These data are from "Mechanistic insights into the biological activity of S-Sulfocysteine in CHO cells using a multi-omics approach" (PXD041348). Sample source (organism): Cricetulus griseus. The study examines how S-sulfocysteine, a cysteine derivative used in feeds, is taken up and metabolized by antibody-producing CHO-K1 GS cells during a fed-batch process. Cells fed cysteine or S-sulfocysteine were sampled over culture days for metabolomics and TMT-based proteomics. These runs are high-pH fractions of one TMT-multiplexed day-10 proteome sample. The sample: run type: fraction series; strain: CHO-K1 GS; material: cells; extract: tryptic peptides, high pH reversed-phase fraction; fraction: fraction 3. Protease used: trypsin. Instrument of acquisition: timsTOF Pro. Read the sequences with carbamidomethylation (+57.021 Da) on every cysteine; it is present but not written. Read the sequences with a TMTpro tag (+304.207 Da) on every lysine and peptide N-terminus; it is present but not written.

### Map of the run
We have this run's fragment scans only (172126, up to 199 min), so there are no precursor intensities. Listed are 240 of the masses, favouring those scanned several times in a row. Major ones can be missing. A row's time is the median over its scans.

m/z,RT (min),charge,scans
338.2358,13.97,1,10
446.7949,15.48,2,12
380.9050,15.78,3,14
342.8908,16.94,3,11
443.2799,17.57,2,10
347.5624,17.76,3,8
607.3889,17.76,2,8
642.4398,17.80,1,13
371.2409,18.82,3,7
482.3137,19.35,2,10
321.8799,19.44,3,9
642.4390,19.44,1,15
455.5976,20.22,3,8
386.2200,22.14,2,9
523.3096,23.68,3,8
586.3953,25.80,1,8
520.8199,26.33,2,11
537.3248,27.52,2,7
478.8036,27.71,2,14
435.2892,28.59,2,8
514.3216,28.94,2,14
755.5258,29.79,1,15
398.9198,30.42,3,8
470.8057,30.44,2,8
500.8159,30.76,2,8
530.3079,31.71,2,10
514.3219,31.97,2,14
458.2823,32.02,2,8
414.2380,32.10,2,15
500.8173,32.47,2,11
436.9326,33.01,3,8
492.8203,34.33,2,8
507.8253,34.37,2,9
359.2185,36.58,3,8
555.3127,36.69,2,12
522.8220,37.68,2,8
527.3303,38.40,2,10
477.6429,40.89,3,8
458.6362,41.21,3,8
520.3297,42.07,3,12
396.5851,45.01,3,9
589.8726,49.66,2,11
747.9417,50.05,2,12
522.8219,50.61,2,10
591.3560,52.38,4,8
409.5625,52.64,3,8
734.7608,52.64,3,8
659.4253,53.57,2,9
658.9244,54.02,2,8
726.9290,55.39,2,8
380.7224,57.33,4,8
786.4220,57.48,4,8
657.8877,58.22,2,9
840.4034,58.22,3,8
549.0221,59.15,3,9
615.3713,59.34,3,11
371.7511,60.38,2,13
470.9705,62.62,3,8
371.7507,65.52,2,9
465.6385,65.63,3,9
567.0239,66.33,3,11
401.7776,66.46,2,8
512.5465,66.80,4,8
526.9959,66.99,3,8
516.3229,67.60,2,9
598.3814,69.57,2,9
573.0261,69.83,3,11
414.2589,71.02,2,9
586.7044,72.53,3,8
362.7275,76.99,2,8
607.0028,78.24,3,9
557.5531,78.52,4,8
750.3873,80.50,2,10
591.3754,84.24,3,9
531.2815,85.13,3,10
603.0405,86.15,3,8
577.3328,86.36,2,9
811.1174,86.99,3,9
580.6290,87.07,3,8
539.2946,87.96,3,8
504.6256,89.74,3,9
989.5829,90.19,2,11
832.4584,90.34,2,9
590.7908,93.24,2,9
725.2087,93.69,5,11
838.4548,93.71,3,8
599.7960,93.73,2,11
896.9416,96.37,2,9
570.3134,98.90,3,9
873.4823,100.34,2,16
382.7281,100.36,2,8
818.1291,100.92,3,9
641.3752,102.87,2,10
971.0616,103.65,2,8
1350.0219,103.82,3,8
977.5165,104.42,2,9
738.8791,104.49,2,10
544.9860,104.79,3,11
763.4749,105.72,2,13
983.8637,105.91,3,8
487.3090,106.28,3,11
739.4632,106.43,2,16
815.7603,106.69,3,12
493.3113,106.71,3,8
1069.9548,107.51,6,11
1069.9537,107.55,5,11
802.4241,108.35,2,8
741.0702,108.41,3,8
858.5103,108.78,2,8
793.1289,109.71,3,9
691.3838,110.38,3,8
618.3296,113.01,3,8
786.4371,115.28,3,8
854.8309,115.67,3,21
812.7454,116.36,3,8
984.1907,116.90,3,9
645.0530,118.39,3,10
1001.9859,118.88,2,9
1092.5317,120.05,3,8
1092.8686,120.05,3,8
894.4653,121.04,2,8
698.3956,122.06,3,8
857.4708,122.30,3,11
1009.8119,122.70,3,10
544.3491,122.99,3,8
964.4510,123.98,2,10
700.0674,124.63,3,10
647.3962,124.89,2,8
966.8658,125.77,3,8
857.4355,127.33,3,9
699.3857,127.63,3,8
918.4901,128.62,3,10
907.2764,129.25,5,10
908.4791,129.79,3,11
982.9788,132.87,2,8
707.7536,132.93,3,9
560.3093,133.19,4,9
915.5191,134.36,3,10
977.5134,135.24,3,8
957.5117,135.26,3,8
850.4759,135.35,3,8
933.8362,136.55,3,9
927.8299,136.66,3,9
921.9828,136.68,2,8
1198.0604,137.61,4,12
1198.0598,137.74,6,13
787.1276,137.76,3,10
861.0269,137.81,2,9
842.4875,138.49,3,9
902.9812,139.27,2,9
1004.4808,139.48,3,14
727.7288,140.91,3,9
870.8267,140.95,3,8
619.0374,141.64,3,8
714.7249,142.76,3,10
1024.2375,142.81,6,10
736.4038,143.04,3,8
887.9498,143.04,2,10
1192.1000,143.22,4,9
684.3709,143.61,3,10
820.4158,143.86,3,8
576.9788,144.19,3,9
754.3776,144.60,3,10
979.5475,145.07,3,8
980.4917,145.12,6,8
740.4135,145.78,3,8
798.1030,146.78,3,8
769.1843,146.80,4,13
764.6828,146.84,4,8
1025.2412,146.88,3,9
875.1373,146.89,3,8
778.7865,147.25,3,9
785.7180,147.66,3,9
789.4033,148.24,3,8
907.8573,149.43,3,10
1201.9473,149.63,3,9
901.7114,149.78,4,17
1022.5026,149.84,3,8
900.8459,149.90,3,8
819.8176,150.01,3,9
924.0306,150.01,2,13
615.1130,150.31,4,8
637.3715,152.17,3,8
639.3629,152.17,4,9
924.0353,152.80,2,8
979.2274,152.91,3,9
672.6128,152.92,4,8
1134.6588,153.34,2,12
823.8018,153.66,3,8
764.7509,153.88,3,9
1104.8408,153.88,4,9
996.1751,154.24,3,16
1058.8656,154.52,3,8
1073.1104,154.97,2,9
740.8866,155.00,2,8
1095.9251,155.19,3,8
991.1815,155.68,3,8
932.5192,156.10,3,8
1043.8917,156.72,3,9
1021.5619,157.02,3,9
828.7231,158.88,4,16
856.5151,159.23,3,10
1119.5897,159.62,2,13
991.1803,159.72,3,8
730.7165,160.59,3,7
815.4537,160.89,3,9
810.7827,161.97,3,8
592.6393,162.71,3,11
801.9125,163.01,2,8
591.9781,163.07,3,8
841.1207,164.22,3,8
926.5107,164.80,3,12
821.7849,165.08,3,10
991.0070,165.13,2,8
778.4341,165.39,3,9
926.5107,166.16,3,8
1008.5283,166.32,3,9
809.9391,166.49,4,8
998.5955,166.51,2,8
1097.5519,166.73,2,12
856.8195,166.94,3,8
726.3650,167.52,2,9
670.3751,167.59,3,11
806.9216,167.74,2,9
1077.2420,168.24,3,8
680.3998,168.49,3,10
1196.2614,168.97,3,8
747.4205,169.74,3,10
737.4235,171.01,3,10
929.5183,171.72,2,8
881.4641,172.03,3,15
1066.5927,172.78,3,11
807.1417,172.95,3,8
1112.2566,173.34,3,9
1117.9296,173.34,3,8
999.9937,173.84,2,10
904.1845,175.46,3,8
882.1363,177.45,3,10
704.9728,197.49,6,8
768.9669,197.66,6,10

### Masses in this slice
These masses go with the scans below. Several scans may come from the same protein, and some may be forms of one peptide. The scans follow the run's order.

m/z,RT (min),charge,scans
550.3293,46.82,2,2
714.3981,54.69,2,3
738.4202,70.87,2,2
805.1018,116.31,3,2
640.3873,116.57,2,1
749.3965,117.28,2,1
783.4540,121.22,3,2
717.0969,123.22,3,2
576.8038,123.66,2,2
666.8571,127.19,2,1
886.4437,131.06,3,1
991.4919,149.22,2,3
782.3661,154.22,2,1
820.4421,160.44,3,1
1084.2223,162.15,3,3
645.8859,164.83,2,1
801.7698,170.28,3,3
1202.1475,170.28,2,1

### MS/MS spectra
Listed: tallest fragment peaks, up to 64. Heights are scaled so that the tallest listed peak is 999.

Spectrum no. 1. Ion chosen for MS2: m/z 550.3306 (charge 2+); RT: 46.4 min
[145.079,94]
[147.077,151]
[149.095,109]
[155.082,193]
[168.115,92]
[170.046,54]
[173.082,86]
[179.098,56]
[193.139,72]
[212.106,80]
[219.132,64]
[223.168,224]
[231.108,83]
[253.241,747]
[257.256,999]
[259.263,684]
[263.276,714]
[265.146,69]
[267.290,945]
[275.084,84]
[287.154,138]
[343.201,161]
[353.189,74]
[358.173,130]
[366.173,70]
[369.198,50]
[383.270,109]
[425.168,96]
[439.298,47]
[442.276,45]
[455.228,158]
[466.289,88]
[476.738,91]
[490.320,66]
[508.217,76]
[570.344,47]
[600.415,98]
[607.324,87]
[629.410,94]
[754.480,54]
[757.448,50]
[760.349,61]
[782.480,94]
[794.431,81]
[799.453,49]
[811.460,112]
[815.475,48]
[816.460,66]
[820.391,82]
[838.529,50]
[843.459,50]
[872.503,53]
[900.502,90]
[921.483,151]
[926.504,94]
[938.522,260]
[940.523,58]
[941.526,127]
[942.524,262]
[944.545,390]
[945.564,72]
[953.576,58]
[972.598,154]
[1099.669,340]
Putative IDs: none found

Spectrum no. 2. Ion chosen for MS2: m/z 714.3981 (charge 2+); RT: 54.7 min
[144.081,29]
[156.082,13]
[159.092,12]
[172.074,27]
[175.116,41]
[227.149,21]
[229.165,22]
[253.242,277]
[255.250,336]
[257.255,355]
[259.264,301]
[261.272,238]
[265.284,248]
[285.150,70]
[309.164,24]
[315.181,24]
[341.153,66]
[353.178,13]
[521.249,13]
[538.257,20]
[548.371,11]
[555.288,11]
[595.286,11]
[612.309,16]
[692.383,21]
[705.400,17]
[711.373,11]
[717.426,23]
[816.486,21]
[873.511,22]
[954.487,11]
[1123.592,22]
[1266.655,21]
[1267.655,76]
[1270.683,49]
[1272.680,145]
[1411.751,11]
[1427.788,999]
Putative IDs:
#1 GINGAVGPP[+15.9949]GP[+15.9949]R (speculative)
#2 GINGAVGP[+15.9949]P[+15.9949]GPR (speculative)
Same sequence; the site is what is uncertain.
Ion assignments (best match): 175.12 is y1 | 555.29 is y5 | 612.31 is y6 | 711.37 is y7 | 717.43 is b5 | 816.49 is b6 | 873.51 is b7 | 538.26 is y5-NH3 | 595.29 is y6-NH3 | 1123.59 is b10-NH3 | 705.40 is prec-H2O++ | 1427.79 is prec

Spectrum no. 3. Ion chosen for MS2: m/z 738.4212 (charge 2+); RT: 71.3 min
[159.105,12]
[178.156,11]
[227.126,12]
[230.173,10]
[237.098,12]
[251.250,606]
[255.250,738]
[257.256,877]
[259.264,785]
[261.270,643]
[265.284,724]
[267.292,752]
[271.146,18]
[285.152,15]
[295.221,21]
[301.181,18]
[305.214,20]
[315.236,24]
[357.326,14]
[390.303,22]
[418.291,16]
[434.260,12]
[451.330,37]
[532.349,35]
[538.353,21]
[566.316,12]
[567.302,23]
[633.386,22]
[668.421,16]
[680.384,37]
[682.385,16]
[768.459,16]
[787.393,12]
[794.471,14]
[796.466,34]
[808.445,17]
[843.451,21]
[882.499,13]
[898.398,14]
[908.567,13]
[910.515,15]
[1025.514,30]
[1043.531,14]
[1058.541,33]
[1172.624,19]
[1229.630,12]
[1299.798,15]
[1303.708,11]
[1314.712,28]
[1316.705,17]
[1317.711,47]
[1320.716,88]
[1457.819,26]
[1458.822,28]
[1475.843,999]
Putative IDs:
#1 LNTYNDK (good)
Ion assignments: 680.38 is y3 | 843.45 is y4 | 1058.54 is y6 | 418.29 is b1 | 532.35 is b2 | 633.39 is b3 | 796.47 is b4 | 1025.51 is b6 | 390.30 is a1 | 768.46 is a4 | 305.21 is cleaved tag

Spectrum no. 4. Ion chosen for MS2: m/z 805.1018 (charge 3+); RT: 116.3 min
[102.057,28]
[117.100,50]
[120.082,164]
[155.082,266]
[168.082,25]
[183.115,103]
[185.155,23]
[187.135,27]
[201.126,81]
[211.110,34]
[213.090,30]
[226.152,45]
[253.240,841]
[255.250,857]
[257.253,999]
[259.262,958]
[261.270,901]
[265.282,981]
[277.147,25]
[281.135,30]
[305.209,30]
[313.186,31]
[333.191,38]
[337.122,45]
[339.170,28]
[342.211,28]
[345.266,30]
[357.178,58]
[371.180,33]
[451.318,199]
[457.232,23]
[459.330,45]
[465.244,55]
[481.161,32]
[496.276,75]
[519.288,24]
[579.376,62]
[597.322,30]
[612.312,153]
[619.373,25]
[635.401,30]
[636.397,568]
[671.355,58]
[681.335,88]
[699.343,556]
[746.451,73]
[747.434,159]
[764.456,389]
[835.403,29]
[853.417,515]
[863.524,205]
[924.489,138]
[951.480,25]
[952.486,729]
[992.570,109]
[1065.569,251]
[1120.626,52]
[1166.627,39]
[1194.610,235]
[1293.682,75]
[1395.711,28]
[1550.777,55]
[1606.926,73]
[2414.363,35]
Putative IDs:
#1 CFSPGVIEVQEVQGQK (firm)
Ion assignments: 451.32 is y1 | 579.38 is y2 | 636.40 is y3 | 764.46 is y4 | 863.52 is y5 | 992.57 is y6 | 1120.63 is y7 | 465.24 is b1 | 612.31 is b2 | 699.34 is b3 | 853.42 is b5 | 952.49 is b6 | 1065.57 is b7 | 1194.61 is b8 | 1293.68 is b9 | 1550.78 is b11 | 619.37 is y3-NH3 | 746.45 is y4-H2O | 747.43 is y4-NH3 | 681.34 is b3-H2O | 835.40 is b5-H2O | 671.36 is a3 | 924.49 is a6 | 357.18 is int(EVQ) | 496.28 is int(PGVIE) | 120.08 is Imm-F

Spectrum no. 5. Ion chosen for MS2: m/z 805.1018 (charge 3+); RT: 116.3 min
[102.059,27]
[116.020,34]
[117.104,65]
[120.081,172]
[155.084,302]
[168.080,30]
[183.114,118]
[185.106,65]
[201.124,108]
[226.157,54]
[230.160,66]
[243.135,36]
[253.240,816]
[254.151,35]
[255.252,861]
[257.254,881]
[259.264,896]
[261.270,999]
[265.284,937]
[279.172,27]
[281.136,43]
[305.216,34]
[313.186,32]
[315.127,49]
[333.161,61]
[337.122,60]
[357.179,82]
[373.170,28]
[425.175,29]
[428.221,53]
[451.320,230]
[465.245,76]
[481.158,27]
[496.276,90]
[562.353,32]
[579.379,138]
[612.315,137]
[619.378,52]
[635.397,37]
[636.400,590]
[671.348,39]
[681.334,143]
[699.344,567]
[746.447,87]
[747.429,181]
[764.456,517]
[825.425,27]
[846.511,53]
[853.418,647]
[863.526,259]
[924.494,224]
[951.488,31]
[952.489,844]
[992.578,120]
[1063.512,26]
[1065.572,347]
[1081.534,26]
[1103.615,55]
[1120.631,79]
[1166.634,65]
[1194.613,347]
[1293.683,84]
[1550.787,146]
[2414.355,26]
The same precursor as scan 4 and at about the same time. Shared peaks include scan 4's b11, y1, y2, y3, y4, y5, y6 and y7.
Putative IDs:
#1 CFSPGVIEVQEVQGQK (firm)
Ion assignments: 451.32 is y1 | 579.38 is y2 | 636.40 is y3 | 764.46 is y4 | 863.53 is y5 | 992.58 is y6 | 1120.63 is y7 | 465.25 is b1 | 612.32 is b2 | 699.34 is b3 | 853.42 is b5 | 952.49 is b6 | 1065.57 is b7 | 1194.61 is b8 | 1293.68 is b9 | 1550.79 is b11 | 562.35 is y2-NH3 | 619.38 is y3-NH3 | 746.45 is y4-H2O | 747.43 is y4-NH3 | 681.33 is b3-H2O | 671.35 is a3 | 825.43 is a5 | 924.49 is a6 | 243.14 is int(IE) | 254.15 is int(PGV) | 357.18 is int(EVQ) | 496.28 is int(PGVIE) | 120.08 is Imm-F | 305.22 is cleaved tag

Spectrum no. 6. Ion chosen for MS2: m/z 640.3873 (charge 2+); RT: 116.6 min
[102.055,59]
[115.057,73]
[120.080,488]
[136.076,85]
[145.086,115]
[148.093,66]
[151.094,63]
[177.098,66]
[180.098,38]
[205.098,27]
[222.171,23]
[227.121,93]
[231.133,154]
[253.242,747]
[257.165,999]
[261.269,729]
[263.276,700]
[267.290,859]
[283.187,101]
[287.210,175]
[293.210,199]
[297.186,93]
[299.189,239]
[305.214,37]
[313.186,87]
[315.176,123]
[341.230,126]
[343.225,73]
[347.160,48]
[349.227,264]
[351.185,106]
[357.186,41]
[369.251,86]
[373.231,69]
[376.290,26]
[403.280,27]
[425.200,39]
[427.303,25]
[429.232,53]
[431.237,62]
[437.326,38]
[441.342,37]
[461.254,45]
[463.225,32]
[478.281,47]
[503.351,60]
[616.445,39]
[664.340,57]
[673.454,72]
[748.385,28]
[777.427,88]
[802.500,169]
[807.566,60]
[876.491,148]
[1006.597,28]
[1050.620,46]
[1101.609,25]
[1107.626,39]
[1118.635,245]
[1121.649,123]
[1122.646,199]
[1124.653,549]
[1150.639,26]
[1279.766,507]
Putative IDs:
#1 VVLGEFGVR (firm)
Ion assignments: 478.28 is y4 | 664.34 is y6 | 777.43 is y7 | 876.49 is y8 | 503.35 is b2 | 616.45 is b3 | 673.45 is b4 | 802.50 is b5 | 1006.60 is b7 | 257.17 is y2-NH3 | 461.25 is y4-NH3 | 231.13 is y4-NH3++ | 376.29 is a1 | 1279.77 is prec | 102.06 is Imm-E | 120.08 is Imm-F | 305.21 is cleaved tag

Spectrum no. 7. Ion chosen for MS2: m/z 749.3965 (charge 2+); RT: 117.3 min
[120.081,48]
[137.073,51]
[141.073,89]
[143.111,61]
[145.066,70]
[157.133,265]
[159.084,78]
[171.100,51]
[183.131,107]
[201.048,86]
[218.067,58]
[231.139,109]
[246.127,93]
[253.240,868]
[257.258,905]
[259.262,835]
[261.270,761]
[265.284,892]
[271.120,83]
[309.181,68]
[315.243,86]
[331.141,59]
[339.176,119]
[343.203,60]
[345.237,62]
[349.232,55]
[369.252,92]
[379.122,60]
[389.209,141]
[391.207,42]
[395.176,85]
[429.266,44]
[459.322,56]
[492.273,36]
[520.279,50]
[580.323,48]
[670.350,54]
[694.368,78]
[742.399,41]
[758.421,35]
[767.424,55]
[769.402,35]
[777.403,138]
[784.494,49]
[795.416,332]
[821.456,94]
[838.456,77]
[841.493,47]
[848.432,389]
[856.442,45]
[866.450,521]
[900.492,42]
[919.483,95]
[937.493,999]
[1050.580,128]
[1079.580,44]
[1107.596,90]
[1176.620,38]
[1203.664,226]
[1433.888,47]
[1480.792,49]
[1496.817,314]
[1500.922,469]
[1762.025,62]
Putative IDs: unknown

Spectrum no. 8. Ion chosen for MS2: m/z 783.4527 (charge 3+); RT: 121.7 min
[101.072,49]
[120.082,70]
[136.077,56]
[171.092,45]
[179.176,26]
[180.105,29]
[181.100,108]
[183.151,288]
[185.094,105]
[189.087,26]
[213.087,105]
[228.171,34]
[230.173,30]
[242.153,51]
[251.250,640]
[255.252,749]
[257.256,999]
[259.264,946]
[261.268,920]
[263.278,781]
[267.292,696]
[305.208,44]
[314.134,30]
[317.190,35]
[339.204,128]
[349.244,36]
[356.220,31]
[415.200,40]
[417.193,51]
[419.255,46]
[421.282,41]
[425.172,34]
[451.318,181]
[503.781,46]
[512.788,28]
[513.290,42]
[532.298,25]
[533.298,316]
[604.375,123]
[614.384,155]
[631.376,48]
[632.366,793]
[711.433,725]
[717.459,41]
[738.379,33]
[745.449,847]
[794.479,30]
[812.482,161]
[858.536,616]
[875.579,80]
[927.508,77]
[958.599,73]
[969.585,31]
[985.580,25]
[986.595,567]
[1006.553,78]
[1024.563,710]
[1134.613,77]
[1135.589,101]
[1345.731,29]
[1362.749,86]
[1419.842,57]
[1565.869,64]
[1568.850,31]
Putative IDs:
#1 NNVILQPLQPDTPYK (firm)
Ion assignments: 451.32 is y1 | 614.38 is y2 | 711.43 is y3 | 356.22 is y3++ | 812.48 is y4 | 927.51 is y5 | 1024.56 is y6 | 512.79 is y6++ | 1362.75 is y9 | 419.26 is b1 | 533.30 is b2 | 632.37 is b3 | 745.45 is b4 | 858.54 is b5 | 986.60 is b6 | 1006.55 is y6-H2O | 503.78 is y6-H2O++ | 1134.61 is y7-H2O | 1135.59 is y7-NH3 | 1345.73 is y9-NH3 | 604.38 is a3 | 717.46 is a4 | 958.60 is a6 | 213.09 is int(PD) | 314.13 is int(PDT) | 339.20 is int(LQP) | 101.07 is Imm-Q | 136.08 is Imm-Y

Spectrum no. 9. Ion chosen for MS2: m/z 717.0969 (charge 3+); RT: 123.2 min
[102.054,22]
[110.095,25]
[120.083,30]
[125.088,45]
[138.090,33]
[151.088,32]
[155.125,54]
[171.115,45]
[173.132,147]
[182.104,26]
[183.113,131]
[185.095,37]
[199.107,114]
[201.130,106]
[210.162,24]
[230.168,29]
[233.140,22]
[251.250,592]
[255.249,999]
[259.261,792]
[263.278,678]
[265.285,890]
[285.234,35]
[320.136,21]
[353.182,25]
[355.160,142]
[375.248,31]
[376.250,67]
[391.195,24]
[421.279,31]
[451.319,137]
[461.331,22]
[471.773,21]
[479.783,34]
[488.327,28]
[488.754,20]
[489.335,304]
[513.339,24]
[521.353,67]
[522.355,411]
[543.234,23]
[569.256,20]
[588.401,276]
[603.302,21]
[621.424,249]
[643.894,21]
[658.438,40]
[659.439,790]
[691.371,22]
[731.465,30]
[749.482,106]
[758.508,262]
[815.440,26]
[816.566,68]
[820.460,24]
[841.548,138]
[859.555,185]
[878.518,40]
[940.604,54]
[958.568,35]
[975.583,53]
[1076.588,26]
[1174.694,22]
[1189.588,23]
Putative IDs:
#1 ALVAVTVTDPEQVAK (firm)
Ion assignments: 451.32 is y1 | 522.36 is y2 | 621.42 is y3 | 749.48 is y4 | 375.25 is y4++ | 878.52 is y5 | 975.58 is y6 | 376.25 is b1 | 489.34 is b2 | 588.40 is b3 | 659.44 is b4 | 758.51 is b5 | 859.56 is b6 | 1174.69 is b9 | 479.78 is y6-NH3++ | 841.55 is b6-H2O | 940.60 is b7-H2O | 355.16 is int(PEQ) | 102.05 is Imm-E

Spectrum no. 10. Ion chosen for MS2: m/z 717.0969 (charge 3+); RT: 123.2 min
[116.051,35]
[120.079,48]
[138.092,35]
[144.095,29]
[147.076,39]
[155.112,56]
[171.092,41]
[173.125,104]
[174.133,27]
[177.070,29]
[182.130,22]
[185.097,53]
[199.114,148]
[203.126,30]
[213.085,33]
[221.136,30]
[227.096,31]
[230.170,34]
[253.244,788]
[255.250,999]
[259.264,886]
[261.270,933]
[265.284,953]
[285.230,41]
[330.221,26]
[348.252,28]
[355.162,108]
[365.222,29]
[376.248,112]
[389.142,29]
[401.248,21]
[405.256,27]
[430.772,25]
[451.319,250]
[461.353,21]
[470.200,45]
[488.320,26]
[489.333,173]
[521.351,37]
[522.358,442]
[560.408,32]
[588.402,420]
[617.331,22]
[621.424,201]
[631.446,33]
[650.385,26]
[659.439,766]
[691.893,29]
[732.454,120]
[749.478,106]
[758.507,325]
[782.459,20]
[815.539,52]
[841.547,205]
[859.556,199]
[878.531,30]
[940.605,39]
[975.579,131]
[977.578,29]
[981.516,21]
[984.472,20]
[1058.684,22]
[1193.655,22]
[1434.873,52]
The same precursor as scan 9 and at about the same time. The peaks in common include scan 9's b5, b6, y1, y2, y3, y4, y5 and y6.
Putative IDs:
#1 ALVAVTVTDPEQVAK (firm)
Ion assignments: 451.32 is y1 | 522.36 is y2 | 621.42 is y3 | 749.48 is y4 | 878.53 is y5 | 975.58 is y6 | 376.25 is b1 | 489.33 is b2 | 588.40 is b3 | 659.44 is b4 | 758.51 is b5 | 859.56 is b6 | 732.45 is y4-NH3 | 841.55 is b6-H2O | 940.61 is b7-H2O | 348.25 is a1 | 560.41 is a3 | 631.45 is a4 | 355.16 is int(PEQ)

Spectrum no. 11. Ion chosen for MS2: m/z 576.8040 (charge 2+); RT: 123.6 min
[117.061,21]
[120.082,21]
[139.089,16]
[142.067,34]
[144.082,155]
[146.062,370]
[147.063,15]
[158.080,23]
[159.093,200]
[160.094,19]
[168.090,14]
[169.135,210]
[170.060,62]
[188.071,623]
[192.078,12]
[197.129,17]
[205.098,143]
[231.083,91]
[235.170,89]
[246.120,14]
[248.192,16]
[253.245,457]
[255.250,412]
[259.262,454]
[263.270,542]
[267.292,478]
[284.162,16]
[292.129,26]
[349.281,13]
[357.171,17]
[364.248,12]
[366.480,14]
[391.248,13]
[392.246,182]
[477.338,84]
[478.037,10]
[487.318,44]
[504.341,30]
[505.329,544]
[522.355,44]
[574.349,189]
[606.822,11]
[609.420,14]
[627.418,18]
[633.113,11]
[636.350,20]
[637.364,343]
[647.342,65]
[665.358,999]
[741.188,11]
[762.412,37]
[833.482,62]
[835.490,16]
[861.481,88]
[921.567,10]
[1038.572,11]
Putative IDs:
#1 SLCPVSW (firm)
Ion assignments: 205.10 is y1 | 292.13 is y2 | 392.25 is b1 | 505.33 is b2 | 665.36 is b3 | 762.41 is b4 | 861.48 is b5 | 487.32 is b2-H2O | 364.25 is a1 | 477.34 is a2 | 637.36 is a3 | 833.48 is a5 | 284.16 is int(PVS) | 159.09 is Imm-W

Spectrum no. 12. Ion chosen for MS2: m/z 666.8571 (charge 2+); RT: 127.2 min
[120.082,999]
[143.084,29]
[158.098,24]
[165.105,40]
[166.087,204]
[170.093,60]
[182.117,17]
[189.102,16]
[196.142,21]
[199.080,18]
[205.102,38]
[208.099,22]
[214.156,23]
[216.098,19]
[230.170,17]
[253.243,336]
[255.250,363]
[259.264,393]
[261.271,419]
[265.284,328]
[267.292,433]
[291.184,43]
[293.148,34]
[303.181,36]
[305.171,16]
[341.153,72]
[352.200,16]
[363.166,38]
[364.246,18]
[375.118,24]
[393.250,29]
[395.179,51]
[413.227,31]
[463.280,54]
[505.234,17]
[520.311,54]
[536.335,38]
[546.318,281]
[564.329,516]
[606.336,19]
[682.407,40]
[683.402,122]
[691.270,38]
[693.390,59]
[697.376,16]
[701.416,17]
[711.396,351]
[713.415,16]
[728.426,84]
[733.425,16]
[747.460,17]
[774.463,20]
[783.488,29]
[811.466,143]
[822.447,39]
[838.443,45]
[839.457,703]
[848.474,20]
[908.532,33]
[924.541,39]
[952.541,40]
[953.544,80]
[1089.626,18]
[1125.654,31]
Putative IDs:
#1 SATFQIQSF (firm)
Ion assignments: 166.09 is y1 | 463.28 is b2 | 564.33 is b3 | 711.40 is b4 | 839.46 is b5 | 952.54 is b6 | 363.17 is y3-H2O | 546.32 is b3-H2O | 693.39 is b4-H2O | 364.25 is a1 | 536.34 is a3 | 683.40 is a4 | 811.47 is a5 | 924.54 is a6 | 216.10 is int(QS) | 120.08 is Imm-F

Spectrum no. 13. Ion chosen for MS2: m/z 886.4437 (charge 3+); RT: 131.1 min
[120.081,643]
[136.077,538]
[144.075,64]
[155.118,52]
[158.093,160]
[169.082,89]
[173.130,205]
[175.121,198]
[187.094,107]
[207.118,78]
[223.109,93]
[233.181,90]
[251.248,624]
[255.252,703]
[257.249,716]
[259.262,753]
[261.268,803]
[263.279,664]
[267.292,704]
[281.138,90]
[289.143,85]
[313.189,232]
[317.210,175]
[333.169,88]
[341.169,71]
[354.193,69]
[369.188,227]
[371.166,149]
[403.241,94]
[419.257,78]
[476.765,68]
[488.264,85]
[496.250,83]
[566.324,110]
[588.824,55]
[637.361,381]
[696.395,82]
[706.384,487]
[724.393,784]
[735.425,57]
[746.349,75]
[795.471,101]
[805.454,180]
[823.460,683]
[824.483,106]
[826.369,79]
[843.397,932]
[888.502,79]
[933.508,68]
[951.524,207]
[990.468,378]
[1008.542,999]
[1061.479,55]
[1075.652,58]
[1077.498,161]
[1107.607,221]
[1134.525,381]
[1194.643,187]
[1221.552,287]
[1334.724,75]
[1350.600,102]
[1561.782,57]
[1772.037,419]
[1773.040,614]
Putative IDs:
#1 NFASVQGVSLESGSFPSYSAYR (firm)
Ion assignments: 175.12 is y1 | 496.25 is y4 | 746.35 is y6 | 843.40 is y7 | 990.47 is y8 | 1077.50 is y9 | 1134.53 is y10 | 1221.55 is y11 | 1350.60 is y12 | 419.26 is b1 | 566.32 is b2 | 637.36 is b3 | 724.39 is b4 | 823.46 is b5 | 951.52 is b6 | 1008.54 is b7 | 1107.61 is b8 | 1194.64 is b9 | 158.09 is y1-NH3 | 826.37 is y7-NH3 | 706.38 is b4-H2O | 805.45 is b5-H2O | 933.51 is b6-H2O | 696.40 is a4 | 795.47 is a5 | 120.08 is Imm-F | 136.08 is Imm-Y

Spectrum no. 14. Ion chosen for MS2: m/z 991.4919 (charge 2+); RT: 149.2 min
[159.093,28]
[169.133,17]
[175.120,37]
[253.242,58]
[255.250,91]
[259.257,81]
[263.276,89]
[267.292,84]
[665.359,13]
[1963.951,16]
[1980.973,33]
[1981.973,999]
Putative IDs:
#1 SLCPVSWVSAWDDR (tentative)
Ion assignments: 175.12 is y1 | 665.36 is b3 | 1981.97 is prec | 159.09 is Imm-W

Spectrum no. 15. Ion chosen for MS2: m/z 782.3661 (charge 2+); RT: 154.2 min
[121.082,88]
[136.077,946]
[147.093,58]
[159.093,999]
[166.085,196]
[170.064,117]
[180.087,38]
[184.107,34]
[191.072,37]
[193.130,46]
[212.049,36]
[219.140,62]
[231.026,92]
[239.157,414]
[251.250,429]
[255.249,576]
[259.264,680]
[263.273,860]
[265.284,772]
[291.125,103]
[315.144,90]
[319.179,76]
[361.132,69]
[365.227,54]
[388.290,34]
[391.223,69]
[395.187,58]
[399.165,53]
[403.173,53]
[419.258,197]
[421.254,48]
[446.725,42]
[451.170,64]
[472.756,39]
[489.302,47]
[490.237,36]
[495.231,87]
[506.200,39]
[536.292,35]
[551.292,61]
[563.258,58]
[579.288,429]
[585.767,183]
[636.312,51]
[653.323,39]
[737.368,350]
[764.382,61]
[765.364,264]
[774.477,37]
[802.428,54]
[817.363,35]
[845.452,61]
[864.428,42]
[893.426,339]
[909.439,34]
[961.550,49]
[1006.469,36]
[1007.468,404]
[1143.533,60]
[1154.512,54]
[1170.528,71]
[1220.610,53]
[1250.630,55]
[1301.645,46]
Putative IDs:
#1 NCWQNYLDF (firm)
Ion assignments: 166.09 is y1 | 419.26 is b1 | 579.29 is b2 | 765.36 is b3 | 893.43 is b4 | 1007.47 is b5 | 1170.53 is b6 | 551.29 is a2 | 737.37 is a3 | 136.08 is Imm-Y | 159.09 is Imm-W

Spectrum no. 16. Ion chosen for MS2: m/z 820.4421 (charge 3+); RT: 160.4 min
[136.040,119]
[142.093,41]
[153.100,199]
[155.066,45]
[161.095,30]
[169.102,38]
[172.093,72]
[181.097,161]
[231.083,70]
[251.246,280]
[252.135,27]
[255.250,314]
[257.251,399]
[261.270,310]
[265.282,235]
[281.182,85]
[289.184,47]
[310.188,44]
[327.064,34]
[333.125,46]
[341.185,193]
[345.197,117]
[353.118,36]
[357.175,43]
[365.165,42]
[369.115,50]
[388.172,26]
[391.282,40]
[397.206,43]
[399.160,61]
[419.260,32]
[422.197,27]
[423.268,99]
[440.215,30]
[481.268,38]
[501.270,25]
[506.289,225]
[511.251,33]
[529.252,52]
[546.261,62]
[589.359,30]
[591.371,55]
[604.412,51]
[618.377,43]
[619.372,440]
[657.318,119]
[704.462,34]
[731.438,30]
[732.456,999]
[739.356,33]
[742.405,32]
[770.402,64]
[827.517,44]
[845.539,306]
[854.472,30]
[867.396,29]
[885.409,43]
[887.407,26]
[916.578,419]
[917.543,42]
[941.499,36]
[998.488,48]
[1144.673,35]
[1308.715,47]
Putative IDs:
#1 NSLLIAPMPTASTAQILGNNE (good)
Ion assignments: 419.26 is b1 | 506.29 is b2 | 619.37 is b3 | 732.46 is b4 | 845.54 is b5 | 916.58 is b6 | 1144.67 is b8 | 591.37 is a3 | 704.46 is a4 | 357.18 is int(PTAS)

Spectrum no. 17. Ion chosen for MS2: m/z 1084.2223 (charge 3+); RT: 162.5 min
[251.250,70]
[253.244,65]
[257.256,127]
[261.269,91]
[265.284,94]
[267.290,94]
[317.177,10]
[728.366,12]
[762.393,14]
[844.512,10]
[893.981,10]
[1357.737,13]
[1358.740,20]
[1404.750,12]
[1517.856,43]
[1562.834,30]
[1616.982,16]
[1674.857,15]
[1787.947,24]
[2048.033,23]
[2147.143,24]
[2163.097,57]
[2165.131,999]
Putative IDs:
#1 LIPDTPYSVNIVALYSDGEGNPSPSQGR (tentative)
Ion assignments: 728.37 is y7 | 844.51 is b5 | 1404.75 is b10 | 1517.86 is b11

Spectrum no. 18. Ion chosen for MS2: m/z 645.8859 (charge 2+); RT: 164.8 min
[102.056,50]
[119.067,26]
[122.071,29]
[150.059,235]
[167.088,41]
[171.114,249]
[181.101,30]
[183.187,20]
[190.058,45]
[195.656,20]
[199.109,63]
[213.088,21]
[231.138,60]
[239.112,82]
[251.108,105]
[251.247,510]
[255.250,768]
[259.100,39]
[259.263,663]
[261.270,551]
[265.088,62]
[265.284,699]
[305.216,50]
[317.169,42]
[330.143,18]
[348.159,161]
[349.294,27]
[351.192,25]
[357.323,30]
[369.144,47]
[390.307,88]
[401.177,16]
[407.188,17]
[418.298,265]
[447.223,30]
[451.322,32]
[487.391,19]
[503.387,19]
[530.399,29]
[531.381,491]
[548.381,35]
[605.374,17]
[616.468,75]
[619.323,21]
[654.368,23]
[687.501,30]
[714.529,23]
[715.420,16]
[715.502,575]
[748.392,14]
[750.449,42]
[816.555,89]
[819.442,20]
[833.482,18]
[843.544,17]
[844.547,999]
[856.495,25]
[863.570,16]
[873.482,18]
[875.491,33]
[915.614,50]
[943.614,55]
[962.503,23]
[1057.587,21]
Putative IDs:
#1 ILLAEVPTM (firm)
Ion assignments: 150.06 is y1 | 251.11 is y2 | 348.16 is y3 | 447.22 is y4 | 873.48 is y8 | 418.30 is b1 | 531.38 is b2 | 715.50 is b4 | 844.55 is b5 | 943.61 is b6 | 330.14 is y3-H2O | 390.31 is a1 | 503.39 is a2 | 616.47 is a3 | 816.56 is a5 | 915.61 is a6 | 102.06 is Imm-E | 305.22 is cleaved tag

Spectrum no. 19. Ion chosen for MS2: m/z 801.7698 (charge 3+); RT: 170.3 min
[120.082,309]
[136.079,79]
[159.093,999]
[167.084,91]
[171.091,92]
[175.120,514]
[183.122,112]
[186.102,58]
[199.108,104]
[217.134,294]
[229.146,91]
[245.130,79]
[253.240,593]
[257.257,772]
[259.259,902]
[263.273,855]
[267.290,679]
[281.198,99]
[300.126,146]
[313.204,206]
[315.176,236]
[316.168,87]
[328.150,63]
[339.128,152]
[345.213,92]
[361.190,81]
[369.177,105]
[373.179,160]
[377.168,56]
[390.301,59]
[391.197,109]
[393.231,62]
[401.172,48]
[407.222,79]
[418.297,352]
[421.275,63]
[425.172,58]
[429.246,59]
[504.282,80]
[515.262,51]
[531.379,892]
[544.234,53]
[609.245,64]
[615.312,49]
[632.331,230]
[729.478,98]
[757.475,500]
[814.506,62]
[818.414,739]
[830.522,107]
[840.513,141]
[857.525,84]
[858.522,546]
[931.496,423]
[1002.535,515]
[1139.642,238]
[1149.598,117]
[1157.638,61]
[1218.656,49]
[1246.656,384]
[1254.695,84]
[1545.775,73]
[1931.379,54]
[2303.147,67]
Putative IDs:
#1 LLPETPSDPFAIWQITDR (firm)
Ion assignments: 175.12 is y1 | 391.20 is y3 | 504.28 is y4 | 632.33 is y5 | 818.41 is y6 | 931.50 is y7 | 1002.54 is y8 | 1149.60 is y9 | 1246.66 is y10 | 1545.78 is y13 | 418.30 is b1 | 531.38 is b2 | 757.48 is b4 | 858.52 is b5 | 1157.64 is b8 | 1254.70 is b9 | 373.18 is y3-H2O | 615.31 is y5-NH3 | 840.51 is b5-H2O | 1139.64 is b8-H2O | 390.30 is a1 | 729.48 is a4 | 199.11 is int(TP) | 217.13 is int(PF-CO) | 245.13 is int(PF) | 328.15 is int(PET) | 429.25 is int(PFAI) | 120.08 is Imm-F | 159.09 is Imm-W

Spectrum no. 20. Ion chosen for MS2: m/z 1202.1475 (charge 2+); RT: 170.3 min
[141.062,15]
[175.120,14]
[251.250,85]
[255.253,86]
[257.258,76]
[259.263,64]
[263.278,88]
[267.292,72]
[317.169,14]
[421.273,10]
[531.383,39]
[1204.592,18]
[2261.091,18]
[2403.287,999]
Putative IDs:
#1 LLPETPSDPFAIWQITDR (tentative)
Ion assignments: 175.12 is y1 | 531.38 is b2 | 2403.29 is prec

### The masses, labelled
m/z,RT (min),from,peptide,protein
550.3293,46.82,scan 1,unknown,-
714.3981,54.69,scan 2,GINGAVGPP[+15.9949]GP[+15.9949]R (only a guess),"Collagen alpha-1(XII) chain (A0A061I412), if the peptide is right"
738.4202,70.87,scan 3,LNTYNDK,Collagen alpha-1(XII) chain (A0A061I412)
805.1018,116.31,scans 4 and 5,CFSPGVIEVQEVQGQK,Polr1c
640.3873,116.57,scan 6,VVLGEFGVR,Polr1c
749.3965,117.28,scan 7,unknown,-
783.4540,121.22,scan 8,NNVILQPLQPDTPYK,Collagen alpha-1(XII) chain (A0A061I412)
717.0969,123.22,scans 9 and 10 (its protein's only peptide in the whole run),ALVAVTVTDPEQVAK,Telo2 (rests on one peptide)
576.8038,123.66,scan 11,SLCPVSW,Cytochrome c oxidase subunit (A0A8C2QIW9)
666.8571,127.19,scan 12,SATFQIQSF,Collagen alpha-1(XII) chain (A0A061I412)
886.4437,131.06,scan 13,NFASVQGVSLESGSFPSYSAYR,Collagen alpha-1(XII) chain (A0A061I412)
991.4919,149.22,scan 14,SLCPVSWVSAWDDR (uncertain),"Cytochrome c oxidase subunit (A0A8C2QIW9), if the peptide is right"
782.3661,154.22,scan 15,NCWQNYLDF,Cytochrome c oxidase subunit (A0A8C2QIW9)
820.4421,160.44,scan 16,NSLLIAPMPTASTAQILGNNE,Rrm1
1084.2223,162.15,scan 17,LIPDTPYSVNIVALYSDGEGNPSPSQGR (uncertain),"Collagen alpha-1(XII) chain (A0A061I412), if the peptide is right"
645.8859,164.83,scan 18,ILLAEVPTM,Polr1c
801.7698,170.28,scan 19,LLPETPSDPFAIWQITDR,Collagen alpha-1(XII) chain (A0A061I412)
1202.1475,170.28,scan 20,LLPETPSDPFAIWQITDR (uncertain),"Collagen alpha-1(XII) chain (A0A061I412), if the peptide is right"

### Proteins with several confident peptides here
- Scans 3, 8, 12, 13 and 19: 5 peptides of Collagen alpha-1(XII) chain (H671_4g11986, A0A061I412). These scans cover residues 2161-2175, 2461-2467, 2616-2637, 2668-2685 and 2781-2789 of its 3201 residues. Scans 2, 17 and 20 may belong here too.
- Scans 4, 5, 6 and 18: 3 peptides of DNA-directed RNA polymerases I and III subunit RPAC1 (Polr1c, A0A061IQH8). These scans cover residues 14-22, 79-87 and 256-271 of its 346 residues.
- Scans 11 and 15: 2 peptides of Cytochrome c oxidase subunit (A0A8C2QIW9). These scans cover residues 30-38 and 64-70 of its 87 residues. Scan 14 may belong here too.